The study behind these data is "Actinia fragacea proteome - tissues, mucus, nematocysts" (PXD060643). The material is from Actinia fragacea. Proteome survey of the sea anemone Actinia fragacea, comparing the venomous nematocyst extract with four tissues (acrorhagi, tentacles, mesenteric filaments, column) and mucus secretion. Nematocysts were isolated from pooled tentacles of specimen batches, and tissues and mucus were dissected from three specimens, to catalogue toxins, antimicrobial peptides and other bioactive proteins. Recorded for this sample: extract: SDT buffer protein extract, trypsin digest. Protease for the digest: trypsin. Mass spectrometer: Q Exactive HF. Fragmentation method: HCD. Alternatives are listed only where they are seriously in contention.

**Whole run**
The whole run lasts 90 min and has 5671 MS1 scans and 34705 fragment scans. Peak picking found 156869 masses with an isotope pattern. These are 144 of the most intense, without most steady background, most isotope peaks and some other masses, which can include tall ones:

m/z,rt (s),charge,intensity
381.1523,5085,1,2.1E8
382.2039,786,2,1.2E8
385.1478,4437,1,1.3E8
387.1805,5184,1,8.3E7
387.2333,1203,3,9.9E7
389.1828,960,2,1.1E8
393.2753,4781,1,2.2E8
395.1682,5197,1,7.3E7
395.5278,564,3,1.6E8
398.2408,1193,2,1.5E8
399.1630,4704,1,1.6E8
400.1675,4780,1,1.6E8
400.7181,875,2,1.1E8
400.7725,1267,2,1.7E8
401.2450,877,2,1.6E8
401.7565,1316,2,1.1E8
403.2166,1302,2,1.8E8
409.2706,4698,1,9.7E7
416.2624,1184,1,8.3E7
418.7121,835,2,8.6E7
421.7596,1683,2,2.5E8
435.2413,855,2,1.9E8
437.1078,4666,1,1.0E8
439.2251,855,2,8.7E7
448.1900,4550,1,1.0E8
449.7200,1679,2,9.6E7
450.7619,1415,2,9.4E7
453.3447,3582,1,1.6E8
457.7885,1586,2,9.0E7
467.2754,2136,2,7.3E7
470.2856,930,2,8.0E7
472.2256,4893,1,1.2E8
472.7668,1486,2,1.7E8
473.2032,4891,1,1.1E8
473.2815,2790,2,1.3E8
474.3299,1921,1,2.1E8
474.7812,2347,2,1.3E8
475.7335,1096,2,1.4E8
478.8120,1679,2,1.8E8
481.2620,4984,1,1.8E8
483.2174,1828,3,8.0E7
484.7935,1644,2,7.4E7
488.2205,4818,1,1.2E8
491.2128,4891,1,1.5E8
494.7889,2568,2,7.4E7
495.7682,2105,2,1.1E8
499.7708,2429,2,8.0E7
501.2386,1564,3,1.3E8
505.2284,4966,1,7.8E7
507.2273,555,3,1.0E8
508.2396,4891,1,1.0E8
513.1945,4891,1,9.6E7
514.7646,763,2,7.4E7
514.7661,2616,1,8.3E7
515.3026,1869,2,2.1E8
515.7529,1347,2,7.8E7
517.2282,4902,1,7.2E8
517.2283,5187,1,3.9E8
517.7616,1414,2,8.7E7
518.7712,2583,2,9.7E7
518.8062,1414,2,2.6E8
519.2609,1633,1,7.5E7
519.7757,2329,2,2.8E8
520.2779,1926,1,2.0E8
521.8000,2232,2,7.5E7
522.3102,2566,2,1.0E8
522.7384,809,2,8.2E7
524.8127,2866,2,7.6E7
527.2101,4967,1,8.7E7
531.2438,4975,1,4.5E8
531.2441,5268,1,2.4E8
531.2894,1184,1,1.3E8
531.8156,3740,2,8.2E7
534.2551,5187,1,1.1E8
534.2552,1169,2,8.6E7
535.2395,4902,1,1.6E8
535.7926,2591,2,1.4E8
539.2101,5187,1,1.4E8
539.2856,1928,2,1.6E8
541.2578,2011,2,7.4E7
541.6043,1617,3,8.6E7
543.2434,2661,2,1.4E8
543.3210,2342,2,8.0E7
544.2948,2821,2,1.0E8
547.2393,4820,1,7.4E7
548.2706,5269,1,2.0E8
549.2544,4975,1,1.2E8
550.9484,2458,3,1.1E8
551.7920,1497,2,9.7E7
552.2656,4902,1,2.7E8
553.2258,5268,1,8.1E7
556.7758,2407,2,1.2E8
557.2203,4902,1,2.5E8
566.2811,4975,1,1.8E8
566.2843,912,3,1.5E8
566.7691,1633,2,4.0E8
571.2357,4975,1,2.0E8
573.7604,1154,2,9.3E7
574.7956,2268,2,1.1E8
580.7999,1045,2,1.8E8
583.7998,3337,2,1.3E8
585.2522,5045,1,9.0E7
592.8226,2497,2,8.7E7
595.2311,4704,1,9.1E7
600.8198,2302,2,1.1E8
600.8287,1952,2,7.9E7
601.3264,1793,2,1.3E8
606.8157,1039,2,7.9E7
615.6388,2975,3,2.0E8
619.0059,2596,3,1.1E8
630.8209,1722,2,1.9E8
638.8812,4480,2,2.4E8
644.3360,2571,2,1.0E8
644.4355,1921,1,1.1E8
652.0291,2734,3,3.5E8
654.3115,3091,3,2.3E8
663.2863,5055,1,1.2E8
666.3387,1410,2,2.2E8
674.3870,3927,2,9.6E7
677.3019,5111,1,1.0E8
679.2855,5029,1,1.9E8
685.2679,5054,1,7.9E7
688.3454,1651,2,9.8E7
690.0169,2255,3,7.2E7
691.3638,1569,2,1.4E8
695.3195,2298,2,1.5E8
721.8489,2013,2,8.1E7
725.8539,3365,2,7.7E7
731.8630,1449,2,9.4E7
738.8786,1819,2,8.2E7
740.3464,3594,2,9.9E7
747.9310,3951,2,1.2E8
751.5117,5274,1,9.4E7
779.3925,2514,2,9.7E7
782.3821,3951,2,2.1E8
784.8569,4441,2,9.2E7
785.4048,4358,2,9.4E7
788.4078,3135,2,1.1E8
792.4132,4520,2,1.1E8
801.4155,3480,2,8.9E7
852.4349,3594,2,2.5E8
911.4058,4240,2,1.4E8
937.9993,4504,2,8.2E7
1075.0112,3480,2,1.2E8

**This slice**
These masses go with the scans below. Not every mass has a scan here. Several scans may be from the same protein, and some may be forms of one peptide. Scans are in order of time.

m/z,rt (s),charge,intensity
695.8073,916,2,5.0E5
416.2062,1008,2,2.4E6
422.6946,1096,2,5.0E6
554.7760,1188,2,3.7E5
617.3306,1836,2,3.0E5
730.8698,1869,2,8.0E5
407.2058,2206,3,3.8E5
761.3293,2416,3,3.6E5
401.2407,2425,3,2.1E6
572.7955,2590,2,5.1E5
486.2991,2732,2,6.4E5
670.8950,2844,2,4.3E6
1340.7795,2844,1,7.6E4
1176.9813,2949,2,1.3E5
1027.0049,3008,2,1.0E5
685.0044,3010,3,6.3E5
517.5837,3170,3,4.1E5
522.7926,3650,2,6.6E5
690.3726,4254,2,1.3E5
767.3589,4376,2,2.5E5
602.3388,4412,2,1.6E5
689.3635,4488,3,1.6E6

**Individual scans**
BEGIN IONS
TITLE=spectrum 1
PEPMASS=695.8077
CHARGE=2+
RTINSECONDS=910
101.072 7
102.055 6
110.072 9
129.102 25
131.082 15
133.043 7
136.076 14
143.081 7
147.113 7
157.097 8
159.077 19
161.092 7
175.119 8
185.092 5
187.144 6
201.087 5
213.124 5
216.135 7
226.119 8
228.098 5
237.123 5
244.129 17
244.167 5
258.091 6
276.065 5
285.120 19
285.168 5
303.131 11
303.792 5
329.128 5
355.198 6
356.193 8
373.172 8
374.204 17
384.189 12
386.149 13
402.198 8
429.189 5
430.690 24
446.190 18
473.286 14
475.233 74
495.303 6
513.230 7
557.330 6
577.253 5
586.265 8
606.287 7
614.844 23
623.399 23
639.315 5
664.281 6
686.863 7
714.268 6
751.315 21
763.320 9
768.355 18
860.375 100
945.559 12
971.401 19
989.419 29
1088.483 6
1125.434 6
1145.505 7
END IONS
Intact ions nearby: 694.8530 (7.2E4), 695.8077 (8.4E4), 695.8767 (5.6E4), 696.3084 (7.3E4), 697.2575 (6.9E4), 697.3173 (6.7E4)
Annotated peaks: y1 +K at 147.113; y4 +PC[Carbamidomethyl]A at 475.233; y6 +C[Carbamidomethyl]Q at 763.320; y7 +P at 860.375; y7(2+) at 430.690; y8 +E at 989.419; y9 +V at 1088.483; y10 +G at 1145.505; b2 +SA at 159.077; b4 +SG at 303.131; b5 +V at 402.198; y1-18 at 129.102; y5-17 at 586.265; y8-18 at 971.401; b3-18 at 228.098; b4-18 at 285.120; b5-18 at 384.189; b6-18 at 513.230; a2 at 131.082; a5 at 374.204; internal GV at 157.097; internal QP at 226.119; internal SGV at 244.129; internal PC[Carbamidomethyl] at 258.091; internal PC[Carbamidomethyl]A at 329.128; internal SGVE at 373.172; internal PC[Carbamidomethyl]Q at 386.149; internal PC[Carbamidomethyl]QPC[Carbamidomethyl]A at 714.268; imm(Q) at 101.072; imm(E) at 102.055; imm(C(cam)) at 133.043
Proposed sequence: SASGVEPC[Carbamidomethyl]QPC[Carbamidomethyl]AK 99%

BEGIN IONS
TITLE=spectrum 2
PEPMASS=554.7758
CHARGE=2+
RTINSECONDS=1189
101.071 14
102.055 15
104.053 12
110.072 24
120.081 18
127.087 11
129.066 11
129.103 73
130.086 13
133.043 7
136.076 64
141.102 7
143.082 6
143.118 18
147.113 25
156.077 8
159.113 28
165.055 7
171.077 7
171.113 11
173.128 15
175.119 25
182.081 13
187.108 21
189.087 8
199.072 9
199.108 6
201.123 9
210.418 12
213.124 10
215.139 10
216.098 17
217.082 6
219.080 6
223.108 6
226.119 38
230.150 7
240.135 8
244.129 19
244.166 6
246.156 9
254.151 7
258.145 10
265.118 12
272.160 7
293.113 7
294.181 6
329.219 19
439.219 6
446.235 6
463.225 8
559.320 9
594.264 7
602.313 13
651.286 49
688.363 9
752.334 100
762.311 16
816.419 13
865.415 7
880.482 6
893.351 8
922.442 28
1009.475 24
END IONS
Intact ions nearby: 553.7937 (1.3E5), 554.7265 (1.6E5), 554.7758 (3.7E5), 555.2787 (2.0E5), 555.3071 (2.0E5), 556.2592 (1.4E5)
Annotated peaks: y1 +R at 175.119; y4 +SNS at 463.225; y5 +M at 594.264; y6 +G at 651.286; y7 +T at 752.334; y8 +I at 865.415; y9 +G at 922.442; y10 +S at 1009.475; b2 +VS at 187.108; b3 +G at 244.129; b3-18 at 226.119; a2 at 159.113; internal SGI-18 at 240.135; internal GIT-18 at 254.151; internal SGI at 258.145; internal GIT at 272.160; imm(M) at 104.053
Proposed sequence: VSGITGMSNSR 99%

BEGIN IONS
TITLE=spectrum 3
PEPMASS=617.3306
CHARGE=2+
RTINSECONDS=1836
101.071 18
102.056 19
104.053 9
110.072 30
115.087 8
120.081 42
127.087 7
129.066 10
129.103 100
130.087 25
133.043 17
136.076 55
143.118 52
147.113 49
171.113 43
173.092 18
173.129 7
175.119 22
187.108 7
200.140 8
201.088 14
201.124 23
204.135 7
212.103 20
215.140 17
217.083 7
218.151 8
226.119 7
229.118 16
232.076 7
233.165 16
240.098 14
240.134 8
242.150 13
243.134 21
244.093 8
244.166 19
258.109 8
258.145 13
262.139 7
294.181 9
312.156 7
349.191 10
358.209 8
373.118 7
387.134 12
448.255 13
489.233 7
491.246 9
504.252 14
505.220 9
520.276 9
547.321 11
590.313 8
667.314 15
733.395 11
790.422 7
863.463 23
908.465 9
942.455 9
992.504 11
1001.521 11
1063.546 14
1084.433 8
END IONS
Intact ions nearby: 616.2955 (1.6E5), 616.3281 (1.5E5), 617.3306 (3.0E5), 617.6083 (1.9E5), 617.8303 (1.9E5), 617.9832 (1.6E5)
Annotated peaks: y1 +K at 147.113; y2 +A at 218.151; y3 +M at 349.191; y4 +V at 448.255; y9 at 863.463; y10 +E at 992.504; y11 +A at 1063.546; b2 +AV at 171.113; b3 +A at 242.150; y1-18 at 129.103; y1-17 at 130.087; y2-18 at 200.140; y2-17 at 201.124; a2 at 143.118; internal AEG-18 at 240.098; internal AEG at 258.109; imm(E) at 102.056; imm(M) at 104.053
Proposed sequence: AVAEGSSALVMAK 99%

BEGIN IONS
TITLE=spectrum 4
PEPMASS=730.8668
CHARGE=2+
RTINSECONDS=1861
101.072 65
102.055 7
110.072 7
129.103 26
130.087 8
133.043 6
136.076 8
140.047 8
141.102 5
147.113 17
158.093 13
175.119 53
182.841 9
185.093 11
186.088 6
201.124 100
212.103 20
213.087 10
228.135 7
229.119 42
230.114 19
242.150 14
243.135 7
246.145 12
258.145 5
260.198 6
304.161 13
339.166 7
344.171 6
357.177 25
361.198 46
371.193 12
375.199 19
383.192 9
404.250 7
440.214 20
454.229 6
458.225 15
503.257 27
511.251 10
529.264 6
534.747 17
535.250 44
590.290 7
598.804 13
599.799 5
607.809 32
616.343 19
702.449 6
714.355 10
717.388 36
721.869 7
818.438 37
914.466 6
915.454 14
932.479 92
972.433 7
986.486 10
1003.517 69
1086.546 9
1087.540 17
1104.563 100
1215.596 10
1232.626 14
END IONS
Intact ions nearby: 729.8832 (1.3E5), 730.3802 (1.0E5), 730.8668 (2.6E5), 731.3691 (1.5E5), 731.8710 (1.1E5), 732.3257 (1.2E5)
Annotated peaks: y1 +R at 175.119; y2 +E at 304.161; y3 +A at 375.199; y4 +Q at 503.257; y5 +L at 616.343; y6 +T at 717.388; y7 +T at 818.438; y8 +N at 932.479; y9 +A at 1003.517; y10 +T at 1104.563; y11 +Q at 1232.626; b2 +DL at 229.119; b3 +Q at 357.177; b4 +T at 458.225; b5 +A at 529.264; b10 at 1086.546; y1-17 at 158.093; y8-18 at 914.466; y8-17 at 915.454; y9-17 at 986.486; y10-17 at 1087.540; y11-17 at 1215.596; y11-18(2+) at 607.809; b3-18 at 339.166; b4-18 at 440.214; b5-18 at 511.251; a2 at 201.124; p-18(2+) at 721.869; internal AN at 186.088; internal QT-18 at 212.103; internal QT at 230.114; internal LQ at 242.150; imm(Q) at 101.072; imm(E) at 102.055
Proposed sequence: DLQTANTTLQAER 90%

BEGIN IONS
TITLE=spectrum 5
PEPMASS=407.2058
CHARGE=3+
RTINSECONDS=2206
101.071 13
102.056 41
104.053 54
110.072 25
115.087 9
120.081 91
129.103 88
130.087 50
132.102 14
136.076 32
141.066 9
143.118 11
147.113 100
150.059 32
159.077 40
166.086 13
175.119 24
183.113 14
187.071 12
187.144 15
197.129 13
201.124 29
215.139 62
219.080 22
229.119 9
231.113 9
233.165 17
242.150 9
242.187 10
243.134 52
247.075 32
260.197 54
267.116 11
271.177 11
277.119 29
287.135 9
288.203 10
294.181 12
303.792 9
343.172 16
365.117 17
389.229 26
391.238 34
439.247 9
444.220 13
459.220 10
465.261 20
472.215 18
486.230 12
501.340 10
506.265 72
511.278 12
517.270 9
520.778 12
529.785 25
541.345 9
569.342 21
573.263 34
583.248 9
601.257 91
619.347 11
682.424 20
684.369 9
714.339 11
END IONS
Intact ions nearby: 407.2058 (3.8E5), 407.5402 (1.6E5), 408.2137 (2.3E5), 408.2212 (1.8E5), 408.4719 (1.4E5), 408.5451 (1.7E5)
Annotated peaks: y1 +K at 147.113; y2 +L at 260.197; y3 +M at 391.238; y4 +D at 506.265; y5 +I at 619.347; y8(2+) +REE at 517.270; b2 +DA at 187.071; b3 +R at 343.172; b4 +E at 472.215; b5 +E at 601.257; b6 +I at 714.339; y1-18 at 129.103; y1-17 at 130.087; y2-18 at 242.187; b5-18 at 583.248; a2 at 159.077; a4 at 444.220; a5 at 573.263; internal AREE at 486.230; imm(E) at 102.056; imm(M) at 104.053
Proposed sequence: DAREEIDMLK 99%

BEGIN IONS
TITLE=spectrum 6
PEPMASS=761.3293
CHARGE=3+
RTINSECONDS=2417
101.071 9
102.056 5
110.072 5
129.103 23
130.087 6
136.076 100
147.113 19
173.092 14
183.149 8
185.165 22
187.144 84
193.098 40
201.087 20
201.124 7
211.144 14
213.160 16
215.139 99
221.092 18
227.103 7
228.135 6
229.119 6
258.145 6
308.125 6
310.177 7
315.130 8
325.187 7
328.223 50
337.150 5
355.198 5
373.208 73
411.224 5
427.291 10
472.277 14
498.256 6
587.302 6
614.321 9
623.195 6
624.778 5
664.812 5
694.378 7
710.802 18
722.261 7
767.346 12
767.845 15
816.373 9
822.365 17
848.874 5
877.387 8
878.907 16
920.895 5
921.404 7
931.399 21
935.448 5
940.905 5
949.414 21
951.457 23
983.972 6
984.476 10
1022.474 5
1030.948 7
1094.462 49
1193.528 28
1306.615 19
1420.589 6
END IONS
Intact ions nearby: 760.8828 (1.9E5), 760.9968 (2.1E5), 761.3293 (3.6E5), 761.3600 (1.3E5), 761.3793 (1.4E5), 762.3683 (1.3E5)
Annotated peaks: y1 +K at 147.113; y2 +Y at 310.177; y3 +T at 411.224; y4 +S at 498.256; y6 +PV at 694.378; y8 +PC[Carbamidomethyl] at 951.457; y10(2+) +C[Carbamidomethyl]H at 624.778; y12 +GD at 1420.589; y12(2+) at 710.802; y13(2+) +I at 767.346; y14(2+) +Y at 848.874; y15(2+) +G at 877.387; y16(2+) +S at 920.895; y17(2+) +G at 949.414; y18(2+) +Y at 1030.948; b2 +GY at 221.092; y1-18 at 129.103; y1-17 at 130.087; y17-17(2+) at 940.905; a2 at 193.098; internal YGS at 308.125; imm(H) at 110.072; imm(Y) at 136.076; y13(2+) 13C at 767.845; y16(2+) 13C at 921.404
Proposed sequence: GYYGSGYIGDC[Carbamidomethyl]HPC[Carbamidomethyl]PVSTYK as its M+1 isotope 99%

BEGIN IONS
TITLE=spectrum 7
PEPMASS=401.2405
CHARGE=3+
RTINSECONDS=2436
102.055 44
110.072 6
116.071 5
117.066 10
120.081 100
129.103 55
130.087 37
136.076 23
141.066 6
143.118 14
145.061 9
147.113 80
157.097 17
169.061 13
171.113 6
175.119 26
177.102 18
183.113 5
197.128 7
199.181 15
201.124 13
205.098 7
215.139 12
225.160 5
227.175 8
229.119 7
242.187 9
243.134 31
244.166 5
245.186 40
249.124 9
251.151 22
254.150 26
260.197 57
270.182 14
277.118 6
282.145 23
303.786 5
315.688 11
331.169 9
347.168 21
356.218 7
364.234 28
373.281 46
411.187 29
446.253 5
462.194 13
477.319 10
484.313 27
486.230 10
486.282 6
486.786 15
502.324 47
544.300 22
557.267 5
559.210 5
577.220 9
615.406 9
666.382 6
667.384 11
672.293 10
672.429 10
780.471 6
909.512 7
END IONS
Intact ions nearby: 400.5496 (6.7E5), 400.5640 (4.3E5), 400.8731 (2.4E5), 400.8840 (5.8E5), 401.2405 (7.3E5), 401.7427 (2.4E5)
Annotated peaks: y1 +K at 147.113; y2 +L at 260.197; y3 +I at 373.281; y4 +E at 502.324; y5 +L at 615.406; y8(2+) +EEV at 486.786; y1-18 at 129.103; y1-17 at 130.087; y2-18 at 242.187; y4-18 at 484.313; internal LEI at 356.218; imm(E) at 102.055
Proposed sequence: KTEEVLEILK 99%

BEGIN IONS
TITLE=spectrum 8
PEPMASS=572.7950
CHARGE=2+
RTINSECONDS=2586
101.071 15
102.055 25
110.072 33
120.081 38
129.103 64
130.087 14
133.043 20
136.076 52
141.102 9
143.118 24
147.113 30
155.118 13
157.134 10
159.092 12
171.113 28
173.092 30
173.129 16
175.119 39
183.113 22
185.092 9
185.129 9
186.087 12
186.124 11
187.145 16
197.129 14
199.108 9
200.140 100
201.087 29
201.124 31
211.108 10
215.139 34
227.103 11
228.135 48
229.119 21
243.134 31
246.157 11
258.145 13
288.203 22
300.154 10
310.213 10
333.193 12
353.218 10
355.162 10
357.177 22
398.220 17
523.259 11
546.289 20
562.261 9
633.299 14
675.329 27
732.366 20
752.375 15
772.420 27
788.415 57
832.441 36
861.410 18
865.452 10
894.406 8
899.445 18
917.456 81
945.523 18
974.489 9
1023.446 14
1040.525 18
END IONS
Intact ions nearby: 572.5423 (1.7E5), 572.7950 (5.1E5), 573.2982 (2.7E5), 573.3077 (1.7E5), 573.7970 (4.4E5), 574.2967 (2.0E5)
Annotated peaks: y1 +R at 175.119; y2 +L at 288.203; y4 +EE at 546.289; y5 +E at 675.329; y6 +L at 788.415; y7 +E at 917.456; b2 +NL at 228.135; b3 +E at 357.177; y7-18 at 899.445; b2-17 at 211.108; a2 at 200.140; imm(E) at 102.055
Proposed sequence: NLELEEELR 99%

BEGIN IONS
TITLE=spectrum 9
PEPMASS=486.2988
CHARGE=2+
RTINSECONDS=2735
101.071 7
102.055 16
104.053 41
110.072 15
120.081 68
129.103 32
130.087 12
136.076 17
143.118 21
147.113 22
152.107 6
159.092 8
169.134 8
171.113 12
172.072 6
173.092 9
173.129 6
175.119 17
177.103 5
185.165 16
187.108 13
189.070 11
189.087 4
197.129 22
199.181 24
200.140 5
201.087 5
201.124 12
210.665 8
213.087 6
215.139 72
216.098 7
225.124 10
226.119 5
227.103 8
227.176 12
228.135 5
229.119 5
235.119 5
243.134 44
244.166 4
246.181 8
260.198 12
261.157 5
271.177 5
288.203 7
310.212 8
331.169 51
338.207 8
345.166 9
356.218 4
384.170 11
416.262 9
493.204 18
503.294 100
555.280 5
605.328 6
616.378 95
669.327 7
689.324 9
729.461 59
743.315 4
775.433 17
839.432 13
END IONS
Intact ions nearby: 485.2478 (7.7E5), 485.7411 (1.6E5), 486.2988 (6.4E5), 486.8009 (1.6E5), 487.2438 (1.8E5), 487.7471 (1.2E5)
Annotated peaks: y1 +R at 175.119; y2 +L at 288.203; y3 +Q at 416.262; y4 +S at 503.294; y5 +I at 616.378; y6 +L at 729.461; b2 +EL at 243.134; b3 +L at 356.218; y2-17 at 271.177; b2-18 at 225.124; b3-18 at 338.207; a1 at 102.055; a2 at 215.139; internal IS-28 at 173.129; internal LL-28 at 199.181; internal IS at 201.124; internal SQ at 216.098; internal LL at 227.176; imm(Q) at 101.071
Proposed sequence: ELLISQLR 85%; alternatively ELIISQLR 15%

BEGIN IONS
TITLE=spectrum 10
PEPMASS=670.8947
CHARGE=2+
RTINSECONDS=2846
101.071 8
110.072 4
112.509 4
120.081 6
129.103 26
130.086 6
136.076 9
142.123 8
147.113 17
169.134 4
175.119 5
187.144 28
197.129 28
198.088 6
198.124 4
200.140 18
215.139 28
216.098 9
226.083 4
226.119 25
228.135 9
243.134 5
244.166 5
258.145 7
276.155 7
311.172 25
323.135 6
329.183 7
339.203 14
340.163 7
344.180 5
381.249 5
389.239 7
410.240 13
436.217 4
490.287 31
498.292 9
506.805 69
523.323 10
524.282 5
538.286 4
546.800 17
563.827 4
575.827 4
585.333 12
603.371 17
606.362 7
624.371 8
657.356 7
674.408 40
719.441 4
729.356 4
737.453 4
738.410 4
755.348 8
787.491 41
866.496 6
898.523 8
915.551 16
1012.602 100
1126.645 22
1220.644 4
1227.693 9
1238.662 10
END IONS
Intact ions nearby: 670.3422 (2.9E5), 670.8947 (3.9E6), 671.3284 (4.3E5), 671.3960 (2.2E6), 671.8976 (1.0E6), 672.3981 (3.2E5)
Annotated peaks: y1 +K at 147.113; y2 +E at 276.155; y3 +L at 389.239; y4 +T at 490.287; y5 +I at 603.371; y6 +A at 674.408; y7 +L at 787.491; y8 +Q at 915.551; y9 +P at 1012.602; y9(2+) at 506.805; y10 +N at 1126.645; y10(2+) at 563.827; y11 +T at 1227.693; b2 +IT at 215.139; b3 +N at 329.183; b7 at 738.410; y1-18 at 129.103; y1-17 at 130.086; y2-18 at 258.145; y8-17 at 898.523; y9-17(2+) at 498.292; b2-18 at 197.129; b3-18 at 311.172; a2 at 187.144; internal TN-18 at 198.088; internal PQ-28 at 198.124; internal TN at 216.098; internal PQ at 226.119; internal LE at 243.134; internal PQL at 339.203; internal NPQ at 340.163; internal TLE at 344.180; internal PQLA at 410.240; internal PQLAI at 523.323; internal PQLAIT at 624.371; imm(Q) at 101.071
Proposed sequence: ITNPQLAITLEK 99%

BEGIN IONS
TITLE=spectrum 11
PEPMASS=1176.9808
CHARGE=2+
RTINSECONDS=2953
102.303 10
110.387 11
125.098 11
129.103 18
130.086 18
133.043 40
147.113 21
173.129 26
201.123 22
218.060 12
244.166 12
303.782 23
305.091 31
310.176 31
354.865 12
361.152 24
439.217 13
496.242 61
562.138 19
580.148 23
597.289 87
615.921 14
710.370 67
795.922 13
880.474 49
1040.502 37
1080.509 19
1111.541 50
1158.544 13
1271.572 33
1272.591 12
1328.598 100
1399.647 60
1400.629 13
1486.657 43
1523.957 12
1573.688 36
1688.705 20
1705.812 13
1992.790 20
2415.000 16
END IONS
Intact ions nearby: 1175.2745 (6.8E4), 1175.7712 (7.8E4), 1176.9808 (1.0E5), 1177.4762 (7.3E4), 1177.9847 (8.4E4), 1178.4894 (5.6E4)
Annotated peaks: y1 +K at 147.113; y2 +Y at 310.176; y3 +E at 439.217; y4 +G at 496.242; y5 +T at 597.289; y6 +L at 710.370; y8 +GL at 880.474; y9 +C[Carbamidomethyl] at 1040.502; y10 +A at 1111.541; y11 +C[Carbamidomethyl] at 1271.572; y12 +G at 1328.598; y13 +A at 1399.647; y14 +S at 1486.657; y15 +S at 1573.688; y16 +D at 1688.705; y19 +GSC[Carbamidomethyl] at 1992.790; b2 +SI at 201.123; b3 +C[Carbamidomethyl] at 361.152; y1-18 at 129.103; y1-17 at 130.086; a2 at 173.129; internal C[Carbamidomethyl]G at 218.060; internal C[Carbamidomethyl]GS at 305.091; imm(C(cam)) at 133.043
Proposed sequence: SIC[Carbamidomethyl]GSC[Carbamidomethyl]DSSAGC[Carbamidomethyl]AC[Carbamidomethyl]GLLTGEYK 99%

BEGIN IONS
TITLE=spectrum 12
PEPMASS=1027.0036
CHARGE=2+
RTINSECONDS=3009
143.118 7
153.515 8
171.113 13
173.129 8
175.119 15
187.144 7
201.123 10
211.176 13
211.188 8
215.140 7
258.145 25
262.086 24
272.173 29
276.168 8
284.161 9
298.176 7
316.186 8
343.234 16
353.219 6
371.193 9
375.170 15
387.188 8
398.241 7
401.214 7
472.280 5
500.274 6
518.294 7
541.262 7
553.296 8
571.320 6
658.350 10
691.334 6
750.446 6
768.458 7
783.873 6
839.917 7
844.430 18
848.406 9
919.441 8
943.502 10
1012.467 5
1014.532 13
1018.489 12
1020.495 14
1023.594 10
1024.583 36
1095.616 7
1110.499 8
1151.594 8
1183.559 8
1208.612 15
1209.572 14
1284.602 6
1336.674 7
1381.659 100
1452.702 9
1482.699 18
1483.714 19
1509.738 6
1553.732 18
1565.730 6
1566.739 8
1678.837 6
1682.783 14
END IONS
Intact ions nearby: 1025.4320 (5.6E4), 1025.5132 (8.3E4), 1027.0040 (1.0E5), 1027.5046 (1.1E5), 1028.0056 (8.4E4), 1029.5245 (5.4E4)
Annotated peaks: y1 +R at 175.119; y2 +P at 272.173; y3 +E at 401.214; y5 +GI at 571.320; y6 +S at 658.350; y7 +W at 844.430; y8 +V at 943.502; y9 +A at 1014.532; y10 +H at 1151.594; y11 +G at 1208.612; y12 +Q at 1336.674; y14 +ND at 1565.730; y15 +L at 1678.837; y15(2+) at 839.917; b2 +TC[Carbamidomethyl] at 262.086; b3 +I at 375.170; b10 at 1110.499; b11 +V at 1209.572; p-17(2+) at 1018.489; internal SGI at 258.145; internal SGIE at 387.188; y14 13C at 1566.739
Proposed sequence: TC[Carbamidomethyl]ILNDQGHAVWSGIEPR 99%

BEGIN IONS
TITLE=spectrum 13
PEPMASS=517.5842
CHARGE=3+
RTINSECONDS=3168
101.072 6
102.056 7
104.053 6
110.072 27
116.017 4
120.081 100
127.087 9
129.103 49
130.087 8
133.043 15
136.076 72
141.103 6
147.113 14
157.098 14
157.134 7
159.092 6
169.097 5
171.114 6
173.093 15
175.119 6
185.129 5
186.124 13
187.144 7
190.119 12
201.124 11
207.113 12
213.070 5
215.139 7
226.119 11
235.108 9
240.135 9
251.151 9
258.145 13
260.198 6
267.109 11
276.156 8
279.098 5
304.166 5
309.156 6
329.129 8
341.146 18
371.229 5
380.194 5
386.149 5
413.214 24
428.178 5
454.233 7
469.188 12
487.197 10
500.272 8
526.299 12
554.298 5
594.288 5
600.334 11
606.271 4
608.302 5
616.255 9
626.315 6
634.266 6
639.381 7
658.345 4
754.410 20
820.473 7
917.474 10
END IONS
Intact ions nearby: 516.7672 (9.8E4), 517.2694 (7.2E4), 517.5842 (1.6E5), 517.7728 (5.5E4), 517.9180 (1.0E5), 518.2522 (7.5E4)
Annotated peaks: y1 +K at 147.113; y2 +E at 276.156; y3 +H at 413.214; y3(2+) at 207.113; y4 +L at 526.299; y5 +L at 639.381; y6 +D at 754.410; y7 +Y at 917.474; b3 +C[Carbamidomethyl]PA at 329.129; b4 +G at 386.149; b5 +T at 487.197; b6 +F at 634.266; y1-18 at 129.103; y1-17 at 130.087; y2-18 at 258.145; b5-18 at 469.188; b6-18 at 616.255; a1 at 133.043; a6 at 606.271; internal PA-28 at 141.103; internal PA at 169.097; internal PAG at 226.119; internal LH at 251.151; internal HE at 267.109; internal YD at 279.098; internal LHE at 380.194; imm(E) at 102.056; imm(H) at 110.072; imm(F) at 120.081; imm(Y) at 136.076
Proposed sequence: C[Carbamidomethyl]PAGTFYDLLHEK 99%

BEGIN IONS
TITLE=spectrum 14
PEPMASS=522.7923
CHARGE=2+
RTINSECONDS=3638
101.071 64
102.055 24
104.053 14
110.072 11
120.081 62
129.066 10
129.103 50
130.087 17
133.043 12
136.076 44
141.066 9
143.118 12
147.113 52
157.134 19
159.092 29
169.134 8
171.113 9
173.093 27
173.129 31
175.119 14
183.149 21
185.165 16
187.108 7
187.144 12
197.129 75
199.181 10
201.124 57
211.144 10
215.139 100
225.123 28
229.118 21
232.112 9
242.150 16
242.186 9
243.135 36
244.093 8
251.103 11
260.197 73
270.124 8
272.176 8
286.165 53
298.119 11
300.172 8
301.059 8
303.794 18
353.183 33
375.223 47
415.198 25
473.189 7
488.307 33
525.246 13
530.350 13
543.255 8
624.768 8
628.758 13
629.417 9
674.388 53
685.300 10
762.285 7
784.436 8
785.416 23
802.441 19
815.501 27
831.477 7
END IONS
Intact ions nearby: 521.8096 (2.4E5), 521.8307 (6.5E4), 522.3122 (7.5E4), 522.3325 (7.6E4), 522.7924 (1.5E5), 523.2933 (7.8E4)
Annotated peaks: y1 +K at 147.113; y2 +L at 260.197; y3 +D at 375.223; y4 +L at 488.307; y5 +W at 674.388; y6 +Q at 802.441; b2 +EL at 243.135; y1-18 at 129.103; y1-17 at 130.087; y2-18 at 242.186; y6-18 at 784.436; y6-17 at 785.416; b2-18 at 225.123; b3-18 at 353.183; a1 at 102.055; a2 at 215.139; internal WLD at 415.198; internal QWLD at 543.255; imm(Q) at 101.071; imm(W) at 159.092
Proposed sequence: ELQWLDLK 99%

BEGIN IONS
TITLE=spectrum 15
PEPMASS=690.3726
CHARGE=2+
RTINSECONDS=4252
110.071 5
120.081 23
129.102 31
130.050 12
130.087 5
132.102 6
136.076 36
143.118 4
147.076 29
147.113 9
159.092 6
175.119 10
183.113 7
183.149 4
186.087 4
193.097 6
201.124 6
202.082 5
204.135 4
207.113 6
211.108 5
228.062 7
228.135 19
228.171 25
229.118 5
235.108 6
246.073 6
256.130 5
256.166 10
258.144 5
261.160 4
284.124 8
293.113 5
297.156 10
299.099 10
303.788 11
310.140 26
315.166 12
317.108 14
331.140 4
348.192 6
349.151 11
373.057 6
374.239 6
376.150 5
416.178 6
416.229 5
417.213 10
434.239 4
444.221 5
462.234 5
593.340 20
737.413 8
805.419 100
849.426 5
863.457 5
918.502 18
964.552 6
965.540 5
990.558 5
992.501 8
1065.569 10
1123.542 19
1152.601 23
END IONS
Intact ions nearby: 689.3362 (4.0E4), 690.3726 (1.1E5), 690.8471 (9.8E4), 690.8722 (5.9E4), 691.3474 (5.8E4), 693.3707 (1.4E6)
Annotated peaks: y1 +R at 175.119; y5 at 593.340; y7 +PD at 805.419; y8 +L at 918.502; y9 +F at 1065.569; y10 +S at 1152.601; b2 +LN at 228.135; b3 +S at 315.166; b4 +F at 462.234; b2-17 at 211.108; b3-18 at 297.156; b4-18 at 444.221; a4 at 434.239; internal PDA at 284.124; internal NSF-18 at 331.140; internal SFL at 348.192; internal NSF at 349.151; imm(F) at 120.081
Proposed sequence: LNSFLPDAFLSR 99%

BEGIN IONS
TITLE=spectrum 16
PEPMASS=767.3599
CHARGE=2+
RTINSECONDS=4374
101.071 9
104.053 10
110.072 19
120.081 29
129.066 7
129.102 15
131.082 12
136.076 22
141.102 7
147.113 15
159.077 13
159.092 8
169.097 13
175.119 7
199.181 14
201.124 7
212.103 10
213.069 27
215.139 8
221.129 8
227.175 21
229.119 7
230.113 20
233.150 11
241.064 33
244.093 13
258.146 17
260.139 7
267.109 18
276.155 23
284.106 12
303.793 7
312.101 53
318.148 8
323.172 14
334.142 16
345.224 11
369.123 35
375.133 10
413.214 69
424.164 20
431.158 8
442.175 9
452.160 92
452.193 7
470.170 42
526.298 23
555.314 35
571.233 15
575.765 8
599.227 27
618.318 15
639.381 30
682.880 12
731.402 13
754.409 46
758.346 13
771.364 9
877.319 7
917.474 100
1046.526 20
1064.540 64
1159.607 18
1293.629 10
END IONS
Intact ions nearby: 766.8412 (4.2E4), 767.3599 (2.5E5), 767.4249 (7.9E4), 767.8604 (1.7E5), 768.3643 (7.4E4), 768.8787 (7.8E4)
Against scan 13, the neutral mass is about 17.03 Da lighter. The peaks in common include that scan's y1, y2, y3, y4, y5, y6 and y7. Shifted by that mass: scan 13's b3 to 312.101, b4 to 369.123, b5 to 470.170.
Annotated peaks: y1 +K at 147.113; y2 +E at 276.155; y3 +H at 413.214; y4 +L at 526.298; y5 +L at 639.381; y6 +D at 754.409; y7 +Y at 917.474; y8 +F at 1064.540; b2 +C[Pyro-carbamidomethyl]P at 241.064; b3 +A at 312.101; b4 +G at 369.123; b5 +T at 470.170; y1-18 at 129.102; y2-18 at 258.146; y8-18 at 1046.526; b5-18 at 452.160; b6-18 at 599.227; b8-18 at 877.319; a2 at 213.069; a3 at 284.106; a5 at 442.175; p-18(2+) at 758.346; internal AG-28 at 101.071; internal AG at 129.066; internal GT-28 at 131.082; internal PA-28 at 141.102; internal GT at 159.077; internal PA at 169.097; internal LL-28 at 199.181; internal DL-28 at 201.124; internal AGT-18 at 212.103; internal LL at 227.175; internal DL at 229.119; internal AGT at 230.113; internal HE at 267.109; imm(H) at 110.072; imm(F) at 120.081; imm(Y) at 136.076
Proposed sequence: C[Pyro-carbamidomethyl]PAGTFYDLLHEK 75%

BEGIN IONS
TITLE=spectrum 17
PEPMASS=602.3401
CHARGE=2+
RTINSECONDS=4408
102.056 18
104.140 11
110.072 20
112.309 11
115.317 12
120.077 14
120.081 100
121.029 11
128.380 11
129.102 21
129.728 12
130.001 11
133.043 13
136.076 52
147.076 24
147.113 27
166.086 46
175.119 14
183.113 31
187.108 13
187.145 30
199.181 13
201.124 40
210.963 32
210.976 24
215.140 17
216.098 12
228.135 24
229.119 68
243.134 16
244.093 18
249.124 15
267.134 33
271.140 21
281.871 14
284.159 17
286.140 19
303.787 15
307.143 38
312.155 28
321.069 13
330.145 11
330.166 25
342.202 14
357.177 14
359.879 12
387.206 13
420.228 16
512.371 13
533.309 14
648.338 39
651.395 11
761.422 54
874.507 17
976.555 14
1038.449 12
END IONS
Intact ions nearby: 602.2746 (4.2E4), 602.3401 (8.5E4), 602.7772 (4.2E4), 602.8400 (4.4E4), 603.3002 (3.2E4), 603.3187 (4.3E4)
Annotated peaks: y1 +K at 147.113; y2 +C[Carbamidomethyl] at 307.143; y3 +L at 420.228; y4 +L at 533.309; y5 +D at 648.338; y6 +I at 761.422; y7 +L at 874.507; b2 +LD at 229.119; b3 +T at 330.166; y1-18 at 129.102; b3-18 at 312.155; a2 at 201.124; internal LID at 342.202; internal LLC[Carbamidomethyl] at 387.206; imm(C(cam)) at 133.043
Proposed sequence: LDTLIDLLC[Carbamidomethyl]K 99%

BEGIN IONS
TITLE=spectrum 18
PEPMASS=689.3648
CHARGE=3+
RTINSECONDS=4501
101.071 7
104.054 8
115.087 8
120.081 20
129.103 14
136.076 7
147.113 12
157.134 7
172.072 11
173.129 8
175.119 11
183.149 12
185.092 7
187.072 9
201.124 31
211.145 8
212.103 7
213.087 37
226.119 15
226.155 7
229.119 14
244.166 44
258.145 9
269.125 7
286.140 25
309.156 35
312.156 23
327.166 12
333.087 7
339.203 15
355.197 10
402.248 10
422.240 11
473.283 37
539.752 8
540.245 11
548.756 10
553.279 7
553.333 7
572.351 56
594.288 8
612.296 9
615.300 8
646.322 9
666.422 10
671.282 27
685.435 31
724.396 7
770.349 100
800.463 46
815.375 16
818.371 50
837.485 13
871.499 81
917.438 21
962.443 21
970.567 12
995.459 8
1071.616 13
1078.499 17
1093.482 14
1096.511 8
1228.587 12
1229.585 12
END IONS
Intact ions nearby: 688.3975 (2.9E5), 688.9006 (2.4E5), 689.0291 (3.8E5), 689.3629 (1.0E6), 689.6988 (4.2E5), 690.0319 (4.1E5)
Annotated peaks: y1 +K at 147.113; y2 +P at 244.166; y5 +C[Carbamidomethyl]LE at 646.322; y7 +GD at 818.371; y8 +V at 917.438; y11 +PDV at 1228.587; b2 +GN at 172.072; b3 +P at 269.125; b7 at 724.396; b8 +L at 837.485; y1-18 at 129.103; y2-18 at 226.155; y3-18 at 355.197; b6-17 at 594.288; imm(Q) at 101.071; y11 13C at 1229.585
Proposed sequence: GNPIQTLLPDVVGDC[Carbamidomethyl]LEPK as its M+1 isotope 99%

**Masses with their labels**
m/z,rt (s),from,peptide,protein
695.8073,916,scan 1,SASGVEPC[Carbamidomethyl]QPC[Carbamidomethyl]AK,"Sushi, von Willebrand factor type A, EGF and pentraxin domain-containing protein 1-like isoform X1 (A0A6P8GYC5)"
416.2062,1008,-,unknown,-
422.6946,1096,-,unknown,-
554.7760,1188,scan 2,VSGITGMSNSR,"Sushi, von Willebrand factor type A, EGF and pentraxin domain-containing protein 1-like isoform X1 (A0A6P8GYC5)"
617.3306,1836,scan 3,AVAEGSSALVMAK,"Sushi, von Willebrand factor type A, EGF and pentraxin domain-containing protein 1-like isoform X1 (A0A6P8GYC5)"
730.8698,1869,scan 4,DLQTANTTLQAER,Dynactin subunit 1 (A0A6P8HNU3)
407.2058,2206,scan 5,DAREEIDMLK,Dynactin subunit 1 (A0A6P8HNU3)
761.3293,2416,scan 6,GYYGSGYIGDC[Carbamidomethyl]HPC[Carbamidomethyl]PVSTYK as its M+1 isotope,"Sushi, von Willebrand factor type A, EGF and pentraxin domain-containing protein 1-like isoform X1 (A0A6P8GYC5)"
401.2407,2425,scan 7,KTEEVLEILK,U5 small nuclear ribonucleoprotein 200 kDa helicase (A0A6P8IKU8)
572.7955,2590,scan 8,NLELEEELR,Dynactin subunit 1 (A0A6P8HNU3)
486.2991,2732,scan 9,ELLISQLR,Dynactin subunit 1 (A0A6P8HNU3)
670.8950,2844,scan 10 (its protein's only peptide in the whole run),ITNPQLAITLEK,Glutathione hydrolase 1 proenzyme-like (A0A6P8IH47) (rests on one peptide)
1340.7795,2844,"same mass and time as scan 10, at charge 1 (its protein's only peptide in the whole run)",ITNPQLAITLEK,Glutathione hydrolase 1 proenzyme-like (A0A6P8IH47) (rests on one peptide)
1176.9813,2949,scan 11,SIC[Carbamidomethyl]GSC[Carbamidomethyl]DSSAGC[Carbamidomethyl]AC[Carbamidomethyl]GLLTGEYK,"Sushi, von Willebrand factor type A, EGF and pentraxin domain-containing protein 1-like isoform X1 (A0A6P8GYC5)"
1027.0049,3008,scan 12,TC[Carbamidomethyl]ILNDQGHAVWSGIEPR,"Sushi, von Willebrand factor type A, EGF and pentraxin domain-containing protein 1-like isoform X1 (A0A6P8GYC5)"
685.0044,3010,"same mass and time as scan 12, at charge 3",TC[Carbamidomethyl]ILNDQGHAVWSGIEPR,"Sushi, von Willebrand factor type A, EGF and pentraxin domain-containing protein 1-like isoform X1 (A0A6P8GYC5)"
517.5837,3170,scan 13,C[Carbamidomethyl]PAGTFYDLLHEK,"Sushi, von Willebrand factor type A, EGF and pentraxin domain-containing protein 1-like isoform X1 (A0A6P8GYC5)"
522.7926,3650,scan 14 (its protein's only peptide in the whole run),ELQWLDLK,Leucine-rich repeat-containing protein 59-like (A0A6P8IE77) (rests on one peptide)
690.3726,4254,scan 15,LNSFLPDAFLSR,Dynactin subunit 1 (A0A6P8HNU3)
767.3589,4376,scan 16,C[Pyro-carbamidomethyl]PAGTFYDLLHEK (uncertain),"Sushi, von Willebrand factor type A, EGF and pentraxin domain-containing protein 1-like isoform X1 (A0A6P8GYC5), if the peptide is right"
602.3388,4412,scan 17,LDTLIDLLC[Carbamidomethyl]K,Dynactin subunit 1 (A0A6P8HNU3)
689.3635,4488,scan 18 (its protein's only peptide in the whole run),GNPIQTLLPDVVGDC[Carbamidomethyl]LEPK as its M+1 isotope,Leucine-rich repeat-containing protein 59-like (A0A6P8IE77) (rests on one peptide)

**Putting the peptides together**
- Scans 1, 2, 3, 6, 11, 12 and 13: 7 peptides of Sushi, von Willebrand factor type A, EGF and pentraxin domain-containing protein 1-like isoform X1 (LOC116286217, A0A6P8GYC5, Actinia tenebrosa). These scans cover residues 253-274, 280-299, 392-409, 966-978, 1080-1092, 1622-1634 and 1681-1691 of its 2761 residues. Scan 16 may belong here too.
- Scans 4, 5, 8, 9, 15 and 17: 6 peptides of Dynactin subunit 1 (LOC116291280, A0A6P8HNU3, Actinia tenebrosa). These scans cover residues 380-392, 430-438, 467-476, 572-583, 604-611 and 683-692 of its 828 residues.
- Scans 14 and 18: 2 peptides of Leucine-rich repeat-containing protein 59-like (LOC116300275, A0A6P8IE77, Actinia tenebrosa). These scans cover residues 108-134 of its 278 residues.